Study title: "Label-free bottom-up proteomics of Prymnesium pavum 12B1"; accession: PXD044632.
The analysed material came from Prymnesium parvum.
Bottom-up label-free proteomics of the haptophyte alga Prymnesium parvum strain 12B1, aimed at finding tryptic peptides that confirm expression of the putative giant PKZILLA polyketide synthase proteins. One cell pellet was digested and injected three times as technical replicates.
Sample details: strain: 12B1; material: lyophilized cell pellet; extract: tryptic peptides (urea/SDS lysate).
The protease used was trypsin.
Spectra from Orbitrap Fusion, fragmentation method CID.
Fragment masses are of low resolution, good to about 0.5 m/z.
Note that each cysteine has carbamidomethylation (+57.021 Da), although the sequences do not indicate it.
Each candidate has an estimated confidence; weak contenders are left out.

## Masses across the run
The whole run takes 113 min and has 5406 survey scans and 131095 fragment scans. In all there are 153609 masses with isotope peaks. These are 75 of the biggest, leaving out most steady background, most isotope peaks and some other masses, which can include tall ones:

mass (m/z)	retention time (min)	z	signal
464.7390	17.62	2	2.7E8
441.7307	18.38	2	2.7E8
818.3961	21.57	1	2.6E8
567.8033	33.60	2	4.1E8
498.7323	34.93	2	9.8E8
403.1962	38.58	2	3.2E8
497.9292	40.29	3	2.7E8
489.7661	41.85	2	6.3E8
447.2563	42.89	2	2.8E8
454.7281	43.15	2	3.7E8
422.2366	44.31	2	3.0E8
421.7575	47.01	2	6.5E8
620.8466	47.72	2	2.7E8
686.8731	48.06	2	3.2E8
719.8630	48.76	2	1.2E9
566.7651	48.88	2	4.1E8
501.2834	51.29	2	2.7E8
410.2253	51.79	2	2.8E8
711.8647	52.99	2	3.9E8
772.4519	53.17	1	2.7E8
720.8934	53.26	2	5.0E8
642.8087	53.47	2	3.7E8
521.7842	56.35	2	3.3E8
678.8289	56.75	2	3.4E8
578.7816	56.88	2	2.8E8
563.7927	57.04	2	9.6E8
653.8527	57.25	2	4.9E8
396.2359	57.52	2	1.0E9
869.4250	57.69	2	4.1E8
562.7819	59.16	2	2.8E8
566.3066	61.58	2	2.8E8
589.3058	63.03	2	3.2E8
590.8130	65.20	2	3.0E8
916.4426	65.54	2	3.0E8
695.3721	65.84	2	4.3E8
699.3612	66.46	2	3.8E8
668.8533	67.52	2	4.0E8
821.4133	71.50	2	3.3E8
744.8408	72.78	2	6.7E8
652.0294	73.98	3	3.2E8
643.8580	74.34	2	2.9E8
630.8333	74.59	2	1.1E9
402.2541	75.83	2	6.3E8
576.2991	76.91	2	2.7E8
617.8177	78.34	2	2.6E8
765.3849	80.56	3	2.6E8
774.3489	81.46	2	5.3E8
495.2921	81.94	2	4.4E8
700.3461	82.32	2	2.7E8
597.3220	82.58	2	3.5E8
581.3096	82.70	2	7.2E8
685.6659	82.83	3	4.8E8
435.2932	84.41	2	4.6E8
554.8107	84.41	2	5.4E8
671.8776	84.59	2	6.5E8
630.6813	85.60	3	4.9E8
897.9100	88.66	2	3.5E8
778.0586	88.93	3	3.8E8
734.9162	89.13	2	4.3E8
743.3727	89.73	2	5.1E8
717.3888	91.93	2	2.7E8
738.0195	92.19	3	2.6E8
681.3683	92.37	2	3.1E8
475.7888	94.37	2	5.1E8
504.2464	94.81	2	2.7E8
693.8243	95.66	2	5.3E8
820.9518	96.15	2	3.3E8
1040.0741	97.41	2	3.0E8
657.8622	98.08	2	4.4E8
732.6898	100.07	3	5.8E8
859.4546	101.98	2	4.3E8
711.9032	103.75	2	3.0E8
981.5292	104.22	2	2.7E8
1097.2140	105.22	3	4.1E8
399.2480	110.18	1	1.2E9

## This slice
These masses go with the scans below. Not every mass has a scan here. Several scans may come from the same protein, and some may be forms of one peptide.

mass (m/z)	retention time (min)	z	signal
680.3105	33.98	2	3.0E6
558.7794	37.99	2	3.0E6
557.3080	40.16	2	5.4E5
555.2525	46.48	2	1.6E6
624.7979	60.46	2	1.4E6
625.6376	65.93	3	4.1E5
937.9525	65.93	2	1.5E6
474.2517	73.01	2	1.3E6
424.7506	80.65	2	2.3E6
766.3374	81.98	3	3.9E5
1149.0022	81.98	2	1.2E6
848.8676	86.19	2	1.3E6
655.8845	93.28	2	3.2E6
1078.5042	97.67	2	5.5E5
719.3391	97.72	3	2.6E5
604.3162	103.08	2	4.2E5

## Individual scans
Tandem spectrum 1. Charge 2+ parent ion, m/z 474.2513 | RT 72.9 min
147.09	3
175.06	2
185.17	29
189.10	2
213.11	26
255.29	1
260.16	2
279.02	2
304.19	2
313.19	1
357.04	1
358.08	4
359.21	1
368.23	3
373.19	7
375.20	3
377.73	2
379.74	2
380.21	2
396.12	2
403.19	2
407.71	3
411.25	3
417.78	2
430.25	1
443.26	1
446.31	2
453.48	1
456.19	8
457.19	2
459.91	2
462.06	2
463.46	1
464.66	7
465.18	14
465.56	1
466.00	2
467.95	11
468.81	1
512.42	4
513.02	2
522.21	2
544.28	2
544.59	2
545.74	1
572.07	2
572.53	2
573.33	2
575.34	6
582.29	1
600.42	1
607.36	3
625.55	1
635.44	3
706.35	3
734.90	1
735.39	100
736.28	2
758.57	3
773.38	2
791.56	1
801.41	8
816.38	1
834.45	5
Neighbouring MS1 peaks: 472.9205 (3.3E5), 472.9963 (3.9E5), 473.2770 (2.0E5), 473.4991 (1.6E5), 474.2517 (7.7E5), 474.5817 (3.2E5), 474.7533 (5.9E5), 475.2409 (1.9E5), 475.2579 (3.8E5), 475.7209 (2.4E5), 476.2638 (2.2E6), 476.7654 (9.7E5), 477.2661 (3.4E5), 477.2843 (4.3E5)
Putative peptide: LVCEWLK [firm]
Protein: Non-specific serine/threonine protein kinase (AB1Y20_014301, A0AB34IFE2)
Annotation:
147.09: y1
185.17: a2
213.11: b2
368.23: y5^2
373.19: b3
417.78: y6^2
465.18: precursor-H2O^2
575.34: y4
735.39: y5
736.28: y5 isotope
773.38: a6
801.41: b6
834.45: y6

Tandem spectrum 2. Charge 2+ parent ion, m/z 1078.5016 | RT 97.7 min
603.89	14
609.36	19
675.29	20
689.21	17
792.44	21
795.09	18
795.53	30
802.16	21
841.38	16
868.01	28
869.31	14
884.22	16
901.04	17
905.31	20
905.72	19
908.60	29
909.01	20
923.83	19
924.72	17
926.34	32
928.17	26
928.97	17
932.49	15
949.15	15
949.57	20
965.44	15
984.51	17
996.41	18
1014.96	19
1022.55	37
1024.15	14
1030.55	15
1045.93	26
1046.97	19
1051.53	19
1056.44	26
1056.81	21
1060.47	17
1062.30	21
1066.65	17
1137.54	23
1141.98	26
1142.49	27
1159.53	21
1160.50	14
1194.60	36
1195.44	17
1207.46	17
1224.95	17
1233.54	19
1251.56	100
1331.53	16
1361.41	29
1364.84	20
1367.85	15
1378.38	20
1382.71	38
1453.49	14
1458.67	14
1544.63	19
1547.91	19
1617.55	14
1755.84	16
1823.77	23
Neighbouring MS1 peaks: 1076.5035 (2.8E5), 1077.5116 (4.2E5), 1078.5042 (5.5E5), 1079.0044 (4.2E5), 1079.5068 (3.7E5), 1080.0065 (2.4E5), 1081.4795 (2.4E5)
Putative peptide: VLSTCCALGGDGGIGEYLASR [firm]
Protein: Non-specific serine/threonine protein kinase (AB1Y20_014301, A0AB34IFE2)
Annotation:
609.36: y5
792.44: b7
795.53: y7
905.31: b8
908.60: y8
965.44: y9
1022.55: y10
1137.54: y11
1194.60: y12
1195.44: y12 isotope
1233.54: y13-H2O
1251.56: y13
1364.84: y14
1755.84: y17
1823.77: b18

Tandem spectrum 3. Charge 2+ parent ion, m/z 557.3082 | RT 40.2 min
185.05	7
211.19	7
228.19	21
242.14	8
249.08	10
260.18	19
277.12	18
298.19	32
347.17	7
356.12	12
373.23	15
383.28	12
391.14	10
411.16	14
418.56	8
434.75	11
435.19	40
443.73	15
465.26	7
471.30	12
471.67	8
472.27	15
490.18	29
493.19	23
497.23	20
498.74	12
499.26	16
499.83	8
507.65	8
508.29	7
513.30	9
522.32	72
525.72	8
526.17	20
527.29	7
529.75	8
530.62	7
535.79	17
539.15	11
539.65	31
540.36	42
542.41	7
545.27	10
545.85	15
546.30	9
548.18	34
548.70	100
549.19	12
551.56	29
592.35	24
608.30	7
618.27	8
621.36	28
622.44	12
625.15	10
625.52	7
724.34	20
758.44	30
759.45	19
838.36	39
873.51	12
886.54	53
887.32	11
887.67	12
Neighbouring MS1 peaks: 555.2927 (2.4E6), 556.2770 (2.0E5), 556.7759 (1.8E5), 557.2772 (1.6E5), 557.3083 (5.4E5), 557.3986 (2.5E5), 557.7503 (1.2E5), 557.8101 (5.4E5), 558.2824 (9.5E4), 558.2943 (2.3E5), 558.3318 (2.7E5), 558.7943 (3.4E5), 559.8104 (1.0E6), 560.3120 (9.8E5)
Putative peptide: VQQHVSFLR [firm]
Protein: Non-specific serine/threonine protein kinase (AB1Y20_014301, A0AB34IFE2)
Annotation:
211.19: b2-NH3
228.19: b2
356.12: b3
435.19: y3
443.73: y7^2
465.26: a4
493.19: b4
522.32: y4
548.70: precursor-H2O^2
592.35: b5
621.36: y5
622.44: y5 isotope
758.44: y6
886.54: y7

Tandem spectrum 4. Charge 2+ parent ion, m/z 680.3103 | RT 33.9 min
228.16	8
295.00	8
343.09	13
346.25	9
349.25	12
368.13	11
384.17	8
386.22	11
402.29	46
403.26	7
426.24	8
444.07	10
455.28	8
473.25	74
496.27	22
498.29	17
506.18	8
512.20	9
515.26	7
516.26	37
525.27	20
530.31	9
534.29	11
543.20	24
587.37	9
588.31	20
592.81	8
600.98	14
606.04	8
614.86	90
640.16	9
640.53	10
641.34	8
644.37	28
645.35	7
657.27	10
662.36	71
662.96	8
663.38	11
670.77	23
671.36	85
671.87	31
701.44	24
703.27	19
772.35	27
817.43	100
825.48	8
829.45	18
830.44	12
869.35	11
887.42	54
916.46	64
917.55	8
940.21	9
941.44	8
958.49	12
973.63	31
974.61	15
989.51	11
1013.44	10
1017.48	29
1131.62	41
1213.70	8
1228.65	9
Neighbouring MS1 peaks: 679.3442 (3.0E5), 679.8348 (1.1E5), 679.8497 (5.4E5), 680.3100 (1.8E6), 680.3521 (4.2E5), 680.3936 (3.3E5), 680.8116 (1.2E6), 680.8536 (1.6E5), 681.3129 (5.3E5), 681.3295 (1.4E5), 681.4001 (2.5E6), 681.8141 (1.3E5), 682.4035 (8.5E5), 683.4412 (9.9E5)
Putative peptide: MPNTVNDDAPTGK [firm]
Protein: Non-specific serine/threonine protein kinase (AB1Y20_014301, A0AB34IFE2)
Annotation:
343.09: b3
402.29: y4
403.26: y4 isotope
426.24: b4-H2O
444.07: b4
455.28: y5-H2O
473.25: y5
515.26: a5
525.27: b5-H2O
543.20: b5
588.31: y6
614.86: y12^2
657.27: b6
671.36: precursor-H2O^2
703.27: y7
772.35: b7
817.43: y8
869.35: b8-H2O
887.42: b8
916.46: y9
917.55: y9 isotope
958.49: b9
1017.48: y10
1131.62: y11
1213.70: b12
1228.65: y12

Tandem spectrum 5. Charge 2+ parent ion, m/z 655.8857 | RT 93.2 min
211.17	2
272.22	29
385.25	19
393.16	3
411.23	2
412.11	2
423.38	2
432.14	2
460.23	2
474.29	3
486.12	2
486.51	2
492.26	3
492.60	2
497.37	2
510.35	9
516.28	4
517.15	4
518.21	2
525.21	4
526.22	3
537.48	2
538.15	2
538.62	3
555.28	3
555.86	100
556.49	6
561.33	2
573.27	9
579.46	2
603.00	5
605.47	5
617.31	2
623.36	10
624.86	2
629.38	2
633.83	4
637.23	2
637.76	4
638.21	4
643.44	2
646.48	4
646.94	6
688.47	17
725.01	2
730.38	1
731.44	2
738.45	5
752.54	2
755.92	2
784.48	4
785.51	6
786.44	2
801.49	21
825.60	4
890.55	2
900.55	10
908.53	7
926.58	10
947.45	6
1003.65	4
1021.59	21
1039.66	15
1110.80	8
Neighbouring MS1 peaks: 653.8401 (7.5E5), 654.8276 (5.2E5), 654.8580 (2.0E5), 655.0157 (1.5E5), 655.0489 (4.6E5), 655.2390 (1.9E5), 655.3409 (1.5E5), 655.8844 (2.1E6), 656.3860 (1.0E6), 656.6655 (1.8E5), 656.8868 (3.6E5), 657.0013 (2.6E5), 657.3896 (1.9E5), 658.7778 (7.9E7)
Putative peptide: SLPIVLDSTLPR [firm]
Protein: Non-specific serine/threonine protein kinase (AB1Y20_014301, A0AB34IFE2)
Annotation:
272.22: y2
385.25: y3
411.23: b4
510.35: b5
555.28: y5-H2O
555.86: y10^2
573.27: y5
605.47: b6-H2O
623.36: b6
646.94: precursor-H2O^2
688.47: y6
738.45: b7
784.48: y7-NH3
801.49: y7
825.60: b8
900.55: y8
908.53: b9-H2O
926.58: b9
1021.59: b10-H2O
1039.66: b10
1110.80: y10

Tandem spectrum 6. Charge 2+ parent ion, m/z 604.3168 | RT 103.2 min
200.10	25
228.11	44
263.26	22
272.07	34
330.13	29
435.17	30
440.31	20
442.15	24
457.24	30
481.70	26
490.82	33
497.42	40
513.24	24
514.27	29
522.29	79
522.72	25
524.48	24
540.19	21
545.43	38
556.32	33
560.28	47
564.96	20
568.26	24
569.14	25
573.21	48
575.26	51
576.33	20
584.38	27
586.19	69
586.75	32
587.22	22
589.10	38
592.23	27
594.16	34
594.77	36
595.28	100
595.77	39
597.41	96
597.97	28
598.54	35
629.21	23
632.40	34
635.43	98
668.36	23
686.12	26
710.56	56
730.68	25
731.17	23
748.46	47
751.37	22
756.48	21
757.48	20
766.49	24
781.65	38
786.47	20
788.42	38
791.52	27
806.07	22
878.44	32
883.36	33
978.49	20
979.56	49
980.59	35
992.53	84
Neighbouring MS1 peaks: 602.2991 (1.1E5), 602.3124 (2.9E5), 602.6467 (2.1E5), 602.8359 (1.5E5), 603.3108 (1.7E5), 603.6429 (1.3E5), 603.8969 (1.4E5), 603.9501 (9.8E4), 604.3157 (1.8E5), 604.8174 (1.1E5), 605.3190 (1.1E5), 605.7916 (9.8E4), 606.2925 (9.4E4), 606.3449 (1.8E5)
Putative peptide: TNDEILSFLR [firm]
Protein: protein xylosyltransferase (AB1Y20_018787, A0AB34JSP9)
Annotation:
435.17: y3
442.15: b4-H2O
522.29: y4
573.21: b5
595.28: precursor-H2O^2
635.43: y5
668.36: b6-H2O
748.46: y6
992.53: y8

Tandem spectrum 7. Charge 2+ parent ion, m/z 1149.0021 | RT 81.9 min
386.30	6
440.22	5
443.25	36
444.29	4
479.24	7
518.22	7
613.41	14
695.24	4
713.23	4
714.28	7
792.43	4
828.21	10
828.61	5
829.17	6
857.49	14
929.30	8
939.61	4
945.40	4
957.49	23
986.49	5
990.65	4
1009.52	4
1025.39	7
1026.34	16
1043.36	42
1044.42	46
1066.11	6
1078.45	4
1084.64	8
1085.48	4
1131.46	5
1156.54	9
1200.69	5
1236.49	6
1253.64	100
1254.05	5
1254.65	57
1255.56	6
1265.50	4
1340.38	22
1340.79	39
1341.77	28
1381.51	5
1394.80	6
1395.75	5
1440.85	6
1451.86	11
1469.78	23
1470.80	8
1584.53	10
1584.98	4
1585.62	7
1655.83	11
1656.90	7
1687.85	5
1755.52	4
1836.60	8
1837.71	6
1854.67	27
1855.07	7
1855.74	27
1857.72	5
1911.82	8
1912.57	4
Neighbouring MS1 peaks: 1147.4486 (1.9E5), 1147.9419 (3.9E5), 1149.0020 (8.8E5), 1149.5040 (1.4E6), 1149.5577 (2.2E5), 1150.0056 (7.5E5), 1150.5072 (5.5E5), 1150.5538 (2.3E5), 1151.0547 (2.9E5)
Putative peptide: YFESDADESPLGEEDAVGPAAK [firm]
Protein: Non-specific serine/threonine protein kinase (AB1Y20_014301, A0AB34IFE2)
Annotation:
386.30: y4
440.22: b3
443.25: y5
444.29: y5 isotope
613.41: y7
695.24: b6-H2O
713.23: b6
828.21: b7
857.49: y9
929.30: a8
957.49: b8
986.49: y10
1025.39: y11-H2O
1026.34: b9-H2O
1043.36: y11
1044.42: b9
1156.54: y12
1236.49: b11-H2O
1253.64: y13
1340.79: y14
1341.77: y14 isotope
1440.85: b13
1451.86: y15-H2O
1469.78: y15
1470.80: y15 isotope
1584.53: y16
1655.83: y17
1656.90: y17 isotope
1854.67: b17
1857.72: y19
1911.82: b18

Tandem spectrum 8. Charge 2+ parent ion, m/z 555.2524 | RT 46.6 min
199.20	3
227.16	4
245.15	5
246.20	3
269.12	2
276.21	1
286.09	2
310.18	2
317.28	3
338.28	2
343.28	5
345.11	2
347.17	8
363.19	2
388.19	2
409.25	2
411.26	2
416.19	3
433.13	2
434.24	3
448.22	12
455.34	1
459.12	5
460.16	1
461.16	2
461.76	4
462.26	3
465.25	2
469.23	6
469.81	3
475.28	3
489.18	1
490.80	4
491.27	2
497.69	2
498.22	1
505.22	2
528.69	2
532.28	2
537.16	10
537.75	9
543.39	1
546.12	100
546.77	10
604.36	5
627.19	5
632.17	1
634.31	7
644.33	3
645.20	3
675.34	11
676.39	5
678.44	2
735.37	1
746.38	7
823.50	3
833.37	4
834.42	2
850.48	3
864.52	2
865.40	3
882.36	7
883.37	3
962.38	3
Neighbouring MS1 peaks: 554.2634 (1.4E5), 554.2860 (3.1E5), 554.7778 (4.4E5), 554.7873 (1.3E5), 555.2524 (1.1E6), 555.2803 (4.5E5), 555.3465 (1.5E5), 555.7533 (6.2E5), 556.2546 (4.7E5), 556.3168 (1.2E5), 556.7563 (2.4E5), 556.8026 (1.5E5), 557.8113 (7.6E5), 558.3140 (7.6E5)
Putative peptide: QMDTWTTAR [firm]
Protein: Non-specific serine/threonine protein kinase (AB1Y20_014301, A0AB34IFE2)
Annotation:
448.22: y4
459.12: b4-NH3
460.16: b4-NH3 isotope
546.12: precursor-H2O^2
644.33: b5-H2O
645.20: b5-NH3
746.38: b6-NH3
833.37: y7-NH3
834.42: y7-NH3 isotope
850.48: y7

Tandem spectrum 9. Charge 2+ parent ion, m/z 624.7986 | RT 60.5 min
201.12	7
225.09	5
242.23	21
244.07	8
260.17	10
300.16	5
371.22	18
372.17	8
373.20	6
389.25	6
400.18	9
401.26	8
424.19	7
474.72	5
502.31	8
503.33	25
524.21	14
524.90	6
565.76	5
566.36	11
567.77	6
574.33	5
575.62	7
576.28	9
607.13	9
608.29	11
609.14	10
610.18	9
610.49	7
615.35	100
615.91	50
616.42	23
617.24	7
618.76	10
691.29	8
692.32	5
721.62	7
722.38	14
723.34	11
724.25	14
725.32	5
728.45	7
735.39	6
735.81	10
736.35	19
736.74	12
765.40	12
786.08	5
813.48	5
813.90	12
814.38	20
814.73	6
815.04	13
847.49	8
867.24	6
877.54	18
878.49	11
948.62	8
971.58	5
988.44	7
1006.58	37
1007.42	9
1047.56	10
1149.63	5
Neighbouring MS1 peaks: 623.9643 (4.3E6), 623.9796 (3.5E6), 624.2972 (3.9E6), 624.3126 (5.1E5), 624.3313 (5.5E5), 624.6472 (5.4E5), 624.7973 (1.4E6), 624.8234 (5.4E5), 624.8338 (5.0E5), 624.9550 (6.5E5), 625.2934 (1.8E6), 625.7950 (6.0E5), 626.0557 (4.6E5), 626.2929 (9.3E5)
Putative peptide: QMENELNELK selected as M+1 [firm]
Protein: Non-specific serine/threonine protein kinase (AB1Y20_014301, A0AB34IFE2)
Annotation:
242.23: y2-H2O or b2-H2O
260.17: b2 or y2
371.22: b3-H2O
503.33: y4 or b4
615.35: precursor-H2O^2
616.42: y5
617.24: y5 isotope

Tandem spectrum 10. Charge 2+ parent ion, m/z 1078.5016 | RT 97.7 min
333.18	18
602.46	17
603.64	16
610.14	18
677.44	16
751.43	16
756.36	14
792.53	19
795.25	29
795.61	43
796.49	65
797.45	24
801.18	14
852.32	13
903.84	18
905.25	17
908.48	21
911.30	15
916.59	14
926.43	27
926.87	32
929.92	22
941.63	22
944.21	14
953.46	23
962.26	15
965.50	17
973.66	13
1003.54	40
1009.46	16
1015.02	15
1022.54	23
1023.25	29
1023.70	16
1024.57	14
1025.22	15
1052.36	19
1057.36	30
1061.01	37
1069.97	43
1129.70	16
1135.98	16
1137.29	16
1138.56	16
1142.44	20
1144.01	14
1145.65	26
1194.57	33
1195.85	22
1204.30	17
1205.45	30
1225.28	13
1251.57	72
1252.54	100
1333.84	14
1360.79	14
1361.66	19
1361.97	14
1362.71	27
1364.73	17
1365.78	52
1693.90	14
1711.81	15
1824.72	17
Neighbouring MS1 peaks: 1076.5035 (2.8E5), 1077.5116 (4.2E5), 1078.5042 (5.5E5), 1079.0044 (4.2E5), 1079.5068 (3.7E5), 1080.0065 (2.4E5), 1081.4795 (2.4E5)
Same precursor as scan 2 and at about the same time. Shared peaks include scan 2's y7, y8, y9, y10, y12, y13 and y14.
Putative peptide: VLSTCCALGGDGGIGEYLASR [good]
Protein: Non-specific serine/threonine protein kinase (AB1Y20_014301, A0AB34IFE2)
Annotation:
333.18: y3
795.61: y7
908.48: y8
965.50: y9
1022.54: y10
1069.97: precursor-H2O^2
1194.57: y12
1251.57: y13
1361.66: b14
1364.73: y14

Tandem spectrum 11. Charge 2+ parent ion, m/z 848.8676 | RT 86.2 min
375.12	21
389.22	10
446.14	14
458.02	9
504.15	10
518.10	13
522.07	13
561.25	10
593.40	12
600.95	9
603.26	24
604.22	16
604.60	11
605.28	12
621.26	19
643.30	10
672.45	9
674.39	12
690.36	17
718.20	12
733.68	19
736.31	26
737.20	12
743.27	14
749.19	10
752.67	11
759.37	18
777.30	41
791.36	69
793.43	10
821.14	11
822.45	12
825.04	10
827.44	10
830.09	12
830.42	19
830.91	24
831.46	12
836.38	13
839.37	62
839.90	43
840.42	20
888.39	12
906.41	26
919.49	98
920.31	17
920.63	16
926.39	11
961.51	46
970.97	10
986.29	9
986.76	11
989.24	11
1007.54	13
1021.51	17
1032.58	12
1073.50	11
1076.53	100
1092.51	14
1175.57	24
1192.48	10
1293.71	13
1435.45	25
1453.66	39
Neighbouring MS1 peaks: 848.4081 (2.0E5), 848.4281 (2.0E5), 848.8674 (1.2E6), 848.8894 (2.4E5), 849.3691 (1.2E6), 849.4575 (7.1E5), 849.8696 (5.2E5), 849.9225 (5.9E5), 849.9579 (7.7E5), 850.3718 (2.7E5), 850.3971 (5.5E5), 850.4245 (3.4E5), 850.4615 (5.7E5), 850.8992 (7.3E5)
Putative peptide: FDGSDVDGLTEDAMPK [firm]
Protein: 3-beta hydroxysteroid dehydrogenase/isomerase domain-containing protein (AB1Y20_007905, A0AB34IUT4)
Annotation:
375.12: y3
389.22: b4-H2O
446.14: y4
504.15: b5-H2O
522.07: b5
561.25: y5
603.26: b6-H2O
621.26: b6
690.36: y6
736.31: b7
737.20: b7 isotope
791.36: y7
793.43: b8
839.37: precursor-H2O^2
888.39: b9-H2O
906.41: b9
961.51: y9
1007.54: b10
1076.53: y10
1175.57: y11
1453.66: b14

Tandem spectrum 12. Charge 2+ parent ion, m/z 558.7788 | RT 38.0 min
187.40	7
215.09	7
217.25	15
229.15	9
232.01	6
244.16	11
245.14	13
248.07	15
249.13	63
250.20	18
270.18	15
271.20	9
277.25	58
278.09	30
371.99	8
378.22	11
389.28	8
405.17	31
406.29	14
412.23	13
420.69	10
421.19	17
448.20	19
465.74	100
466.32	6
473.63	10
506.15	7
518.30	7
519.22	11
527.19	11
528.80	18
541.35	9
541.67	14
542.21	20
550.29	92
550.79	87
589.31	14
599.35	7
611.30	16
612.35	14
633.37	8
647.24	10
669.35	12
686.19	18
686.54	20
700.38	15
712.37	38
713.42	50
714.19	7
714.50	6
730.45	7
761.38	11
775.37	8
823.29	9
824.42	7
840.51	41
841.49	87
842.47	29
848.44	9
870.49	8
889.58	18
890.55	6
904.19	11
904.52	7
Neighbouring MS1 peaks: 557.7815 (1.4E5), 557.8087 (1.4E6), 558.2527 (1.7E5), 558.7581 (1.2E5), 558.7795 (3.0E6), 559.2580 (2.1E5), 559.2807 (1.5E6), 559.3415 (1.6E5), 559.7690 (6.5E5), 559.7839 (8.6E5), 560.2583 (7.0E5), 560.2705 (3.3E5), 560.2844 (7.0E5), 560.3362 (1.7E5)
Putative peptide: YLQTYAETK [firm]
Protein: 3-beta hydroxysteroid dehydrogenase/isomerase domain-containing protein (AB1Y20_007905, A0AB34IUT4)
Annotation:
248.07: y2
249.13: a2
277.25: b2
405.17: b3
420.69: y7^2
448.20: y4
506.15: b4
611.30: y5
669.35: b5
712.37: y6
840.51: y7

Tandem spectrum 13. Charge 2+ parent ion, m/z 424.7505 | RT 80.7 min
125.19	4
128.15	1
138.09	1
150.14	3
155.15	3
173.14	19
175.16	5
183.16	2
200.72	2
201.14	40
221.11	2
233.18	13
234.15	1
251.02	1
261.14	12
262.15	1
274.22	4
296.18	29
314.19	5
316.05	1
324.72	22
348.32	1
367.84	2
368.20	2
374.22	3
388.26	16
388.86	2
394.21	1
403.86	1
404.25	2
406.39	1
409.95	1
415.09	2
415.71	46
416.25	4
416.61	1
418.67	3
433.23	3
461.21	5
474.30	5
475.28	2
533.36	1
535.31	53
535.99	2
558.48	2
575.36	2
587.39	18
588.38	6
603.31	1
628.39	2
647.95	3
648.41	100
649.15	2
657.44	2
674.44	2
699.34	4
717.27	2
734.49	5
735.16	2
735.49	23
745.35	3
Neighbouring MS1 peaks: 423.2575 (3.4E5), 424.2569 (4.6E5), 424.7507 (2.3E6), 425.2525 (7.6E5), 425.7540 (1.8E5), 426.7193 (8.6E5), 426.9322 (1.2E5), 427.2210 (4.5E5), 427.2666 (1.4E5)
Putative peptide: LSLFNVR [firm]
Protein: 3-beta hydroxysteroid dehydrogenase/isomerase domain-containing protein (AB1Y20_007905, A0AB34IUT4)
Annotation:
173.14: a2
175.16: y1
201.14: b2
274.22: y2
296.18: b3-H2O
314.19: b3
324.72: y5^2
388.26: y3
415.71: precursor-H2O^2
461.21: b4
535.31: y4
648.41: y5
735.49: y6

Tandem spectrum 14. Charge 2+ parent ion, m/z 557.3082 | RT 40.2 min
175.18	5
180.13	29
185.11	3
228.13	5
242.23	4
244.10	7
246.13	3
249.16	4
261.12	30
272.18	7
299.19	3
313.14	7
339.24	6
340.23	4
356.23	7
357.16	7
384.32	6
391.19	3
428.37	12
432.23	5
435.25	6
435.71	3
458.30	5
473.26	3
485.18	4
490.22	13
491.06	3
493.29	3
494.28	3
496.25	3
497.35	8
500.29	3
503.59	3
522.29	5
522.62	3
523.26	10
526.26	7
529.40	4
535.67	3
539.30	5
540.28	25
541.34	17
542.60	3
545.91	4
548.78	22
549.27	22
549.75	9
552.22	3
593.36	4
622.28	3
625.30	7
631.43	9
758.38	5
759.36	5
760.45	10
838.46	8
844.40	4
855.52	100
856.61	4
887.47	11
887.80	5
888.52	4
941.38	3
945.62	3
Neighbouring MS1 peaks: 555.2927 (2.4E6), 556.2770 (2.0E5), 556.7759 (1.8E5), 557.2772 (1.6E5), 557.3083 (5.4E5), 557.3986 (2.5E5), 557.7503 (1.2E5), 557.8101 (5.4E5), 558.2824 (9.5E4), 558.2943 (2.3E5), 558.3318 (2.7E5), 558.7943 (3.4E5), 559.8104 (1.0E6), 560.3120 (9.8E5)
The same precursor as scan 3 and at about the same time. Recurring here: scan 3's b2, b3, b4, y3, y4 and y6.
Putative peptide: VQQHVSFLR [good]
Protein: Non-specific serine/threonine protein kinase (AB1Y20_014301, A0AB34IFE2)
Annotation:
175.18: y1
228.13: b2
339.24: b3-NH3
356.23: b3
435.25: y3
493.29: b4
522.29: y4
549.27: precursor-NH3^2
758.38: y6

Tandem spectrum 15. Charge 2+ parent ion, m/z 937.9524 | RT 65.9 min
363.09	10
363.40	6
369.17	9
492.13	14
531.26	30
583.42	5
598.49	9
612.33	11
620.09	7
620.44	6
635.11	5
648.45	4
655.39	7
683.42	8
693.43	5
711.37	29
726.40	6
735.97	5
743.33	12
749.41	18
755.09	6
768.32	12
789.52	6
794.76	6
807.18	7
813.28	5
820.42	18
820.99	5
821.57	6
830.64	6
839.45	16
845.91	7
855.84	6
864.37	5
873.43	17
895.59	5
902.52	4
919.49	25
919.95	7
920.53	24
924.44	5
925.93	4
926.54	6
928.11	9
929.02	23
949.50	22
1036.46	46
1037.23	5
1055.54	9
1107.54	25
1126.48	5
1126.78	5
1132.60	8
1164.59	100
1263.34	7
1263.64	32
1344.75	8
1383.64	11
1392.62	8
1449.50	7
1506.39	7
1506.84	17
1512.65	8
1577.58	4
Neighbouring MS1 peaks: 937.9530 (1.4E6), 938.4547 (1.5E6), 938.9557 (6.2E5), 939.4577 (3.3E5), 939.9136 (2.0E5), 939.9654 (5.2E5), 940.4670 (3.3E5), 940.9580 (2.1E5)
Putative peptide: LALAGGEVGASEAEQETSR [firm]
Protein: Non-specific serine/threonine protein kinase (AB1Y20_014301, A0AB34IFE2)
Annotation:
363.09: y3
369.17: b4
492.13: y4
612.33: b7
620.44: y5
683.42: a8
693.43: b8-H2O
711.37: b8
749.41: y6
768.32: b9
789.52: y16^2
820.42: y7
839.45: b10
845.91: y17^2
926.54: b11
929.02: precursor-H2O^2
949.50: y8
1036.46: y9
1055.54: b12
1107.54: y10
1126.48: b13
1164.59: y11
1263.64: y12
1383.64: b15
1392.62: y13
1449.50: y14
1506.84: y15
1512.65: b16
1577.58: y16

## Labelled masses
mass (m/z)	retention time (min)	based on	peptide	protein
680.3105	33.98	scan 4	MPNTVNDDAPTGK	Non-specific serine/threonine protein kinase (A0AB34IFE2)
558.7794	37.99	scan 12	YLQTYAETK	3-beta hydroxysteroid dehydrogenase/isomerase domain-containing protein (A0AB34IUT4)
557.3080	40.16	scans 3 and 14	VQQHVSFLR	Non-specific serine/threonine protein kinase (A0AB34IFE2)
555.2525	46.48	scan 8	QMDTWTTAR	Non-specific serine/threonine protein kinase (A0AB34IFE2)
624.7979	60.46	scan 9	QMENELNELK selected as M+1	Non-specific serine/threonine protein kinase (A0AB34IFE2)
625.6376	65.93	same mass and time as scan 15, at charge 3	LALAGGEVGASEAEQETSR	Non-specific serine/threonine protein kinase (A0AB34IFE2)
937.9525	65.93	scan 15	LALAGGEVGASEAEQETSR	Non-specific serine/threonine protein kinase (A0AB34IFE2)
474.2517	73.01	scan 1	LVCEWLK	Non-specific serine/threonine protein kinase (A0AB34IFE2)
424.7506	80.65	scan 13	LSLFNVR	3-beta hydroxysteroid dehydrogenase/isomerase domain-containing protein (A0AB34IUT4)
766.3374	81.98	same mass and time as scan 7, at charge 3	YFESDADESPLGEEDAVGPAAK	Non-specific serine/threonine protein kinase (A0AB34IFE2)
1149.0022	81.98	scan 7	YFESDADESPLGEEDAVGPAAK	Non-specific serine/threonine protein kinase (A0AB34IFE2)
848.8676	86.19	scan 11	FDGSDVDGLTEDAMPK	3-beta hydroxysteroid dehydrogenase/isomerase domain-containing protein (A0AB34IUT4)
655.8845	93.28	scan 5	SLPIVLDSTLPR	Non-specific serine/threonine protein kinase (A0AB34IFE2)
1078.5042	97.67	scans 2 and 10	VLSTCCALGGDGGIGEYLASR	Non-specific serine/threonine protein kinase (A0AB34IFE2)
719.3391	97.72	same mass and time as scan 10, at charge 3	VLSTCCALGGDGGIGEYLASR	Non-specific serine/threonine protein kinase (A0AB34IFE2)
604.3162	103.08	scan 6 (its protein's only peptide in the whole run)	TNDEILSFLR	protein xylosyltransferase (A0AB34JSP9) (rests on one peptide)

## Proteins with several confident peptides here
- Scans 1, 2, 3, 4, 5, 7, 8, 9, 10, 14 and 15: 9 peptides of Non-specific serine/threonine protein kinase (AB1Y20_014301, A0AB34IFE2). These scans cover residues 467-488, 628-648, 771-777, 785-793, 1121-1133, 1322-1330, 1340-1349, 1468-1486 and 1921-1932 of its 2088 residues.
- Scans 11, 12 and 13: 3 peptides of 3-beta hydroxysteroid dehydrogenase/isomerase domain-containing protein (AB1Y20_007905, A0AB34IUT4). These scans cover residues 144-159, 165-173 and 323-329 of its 398 residues.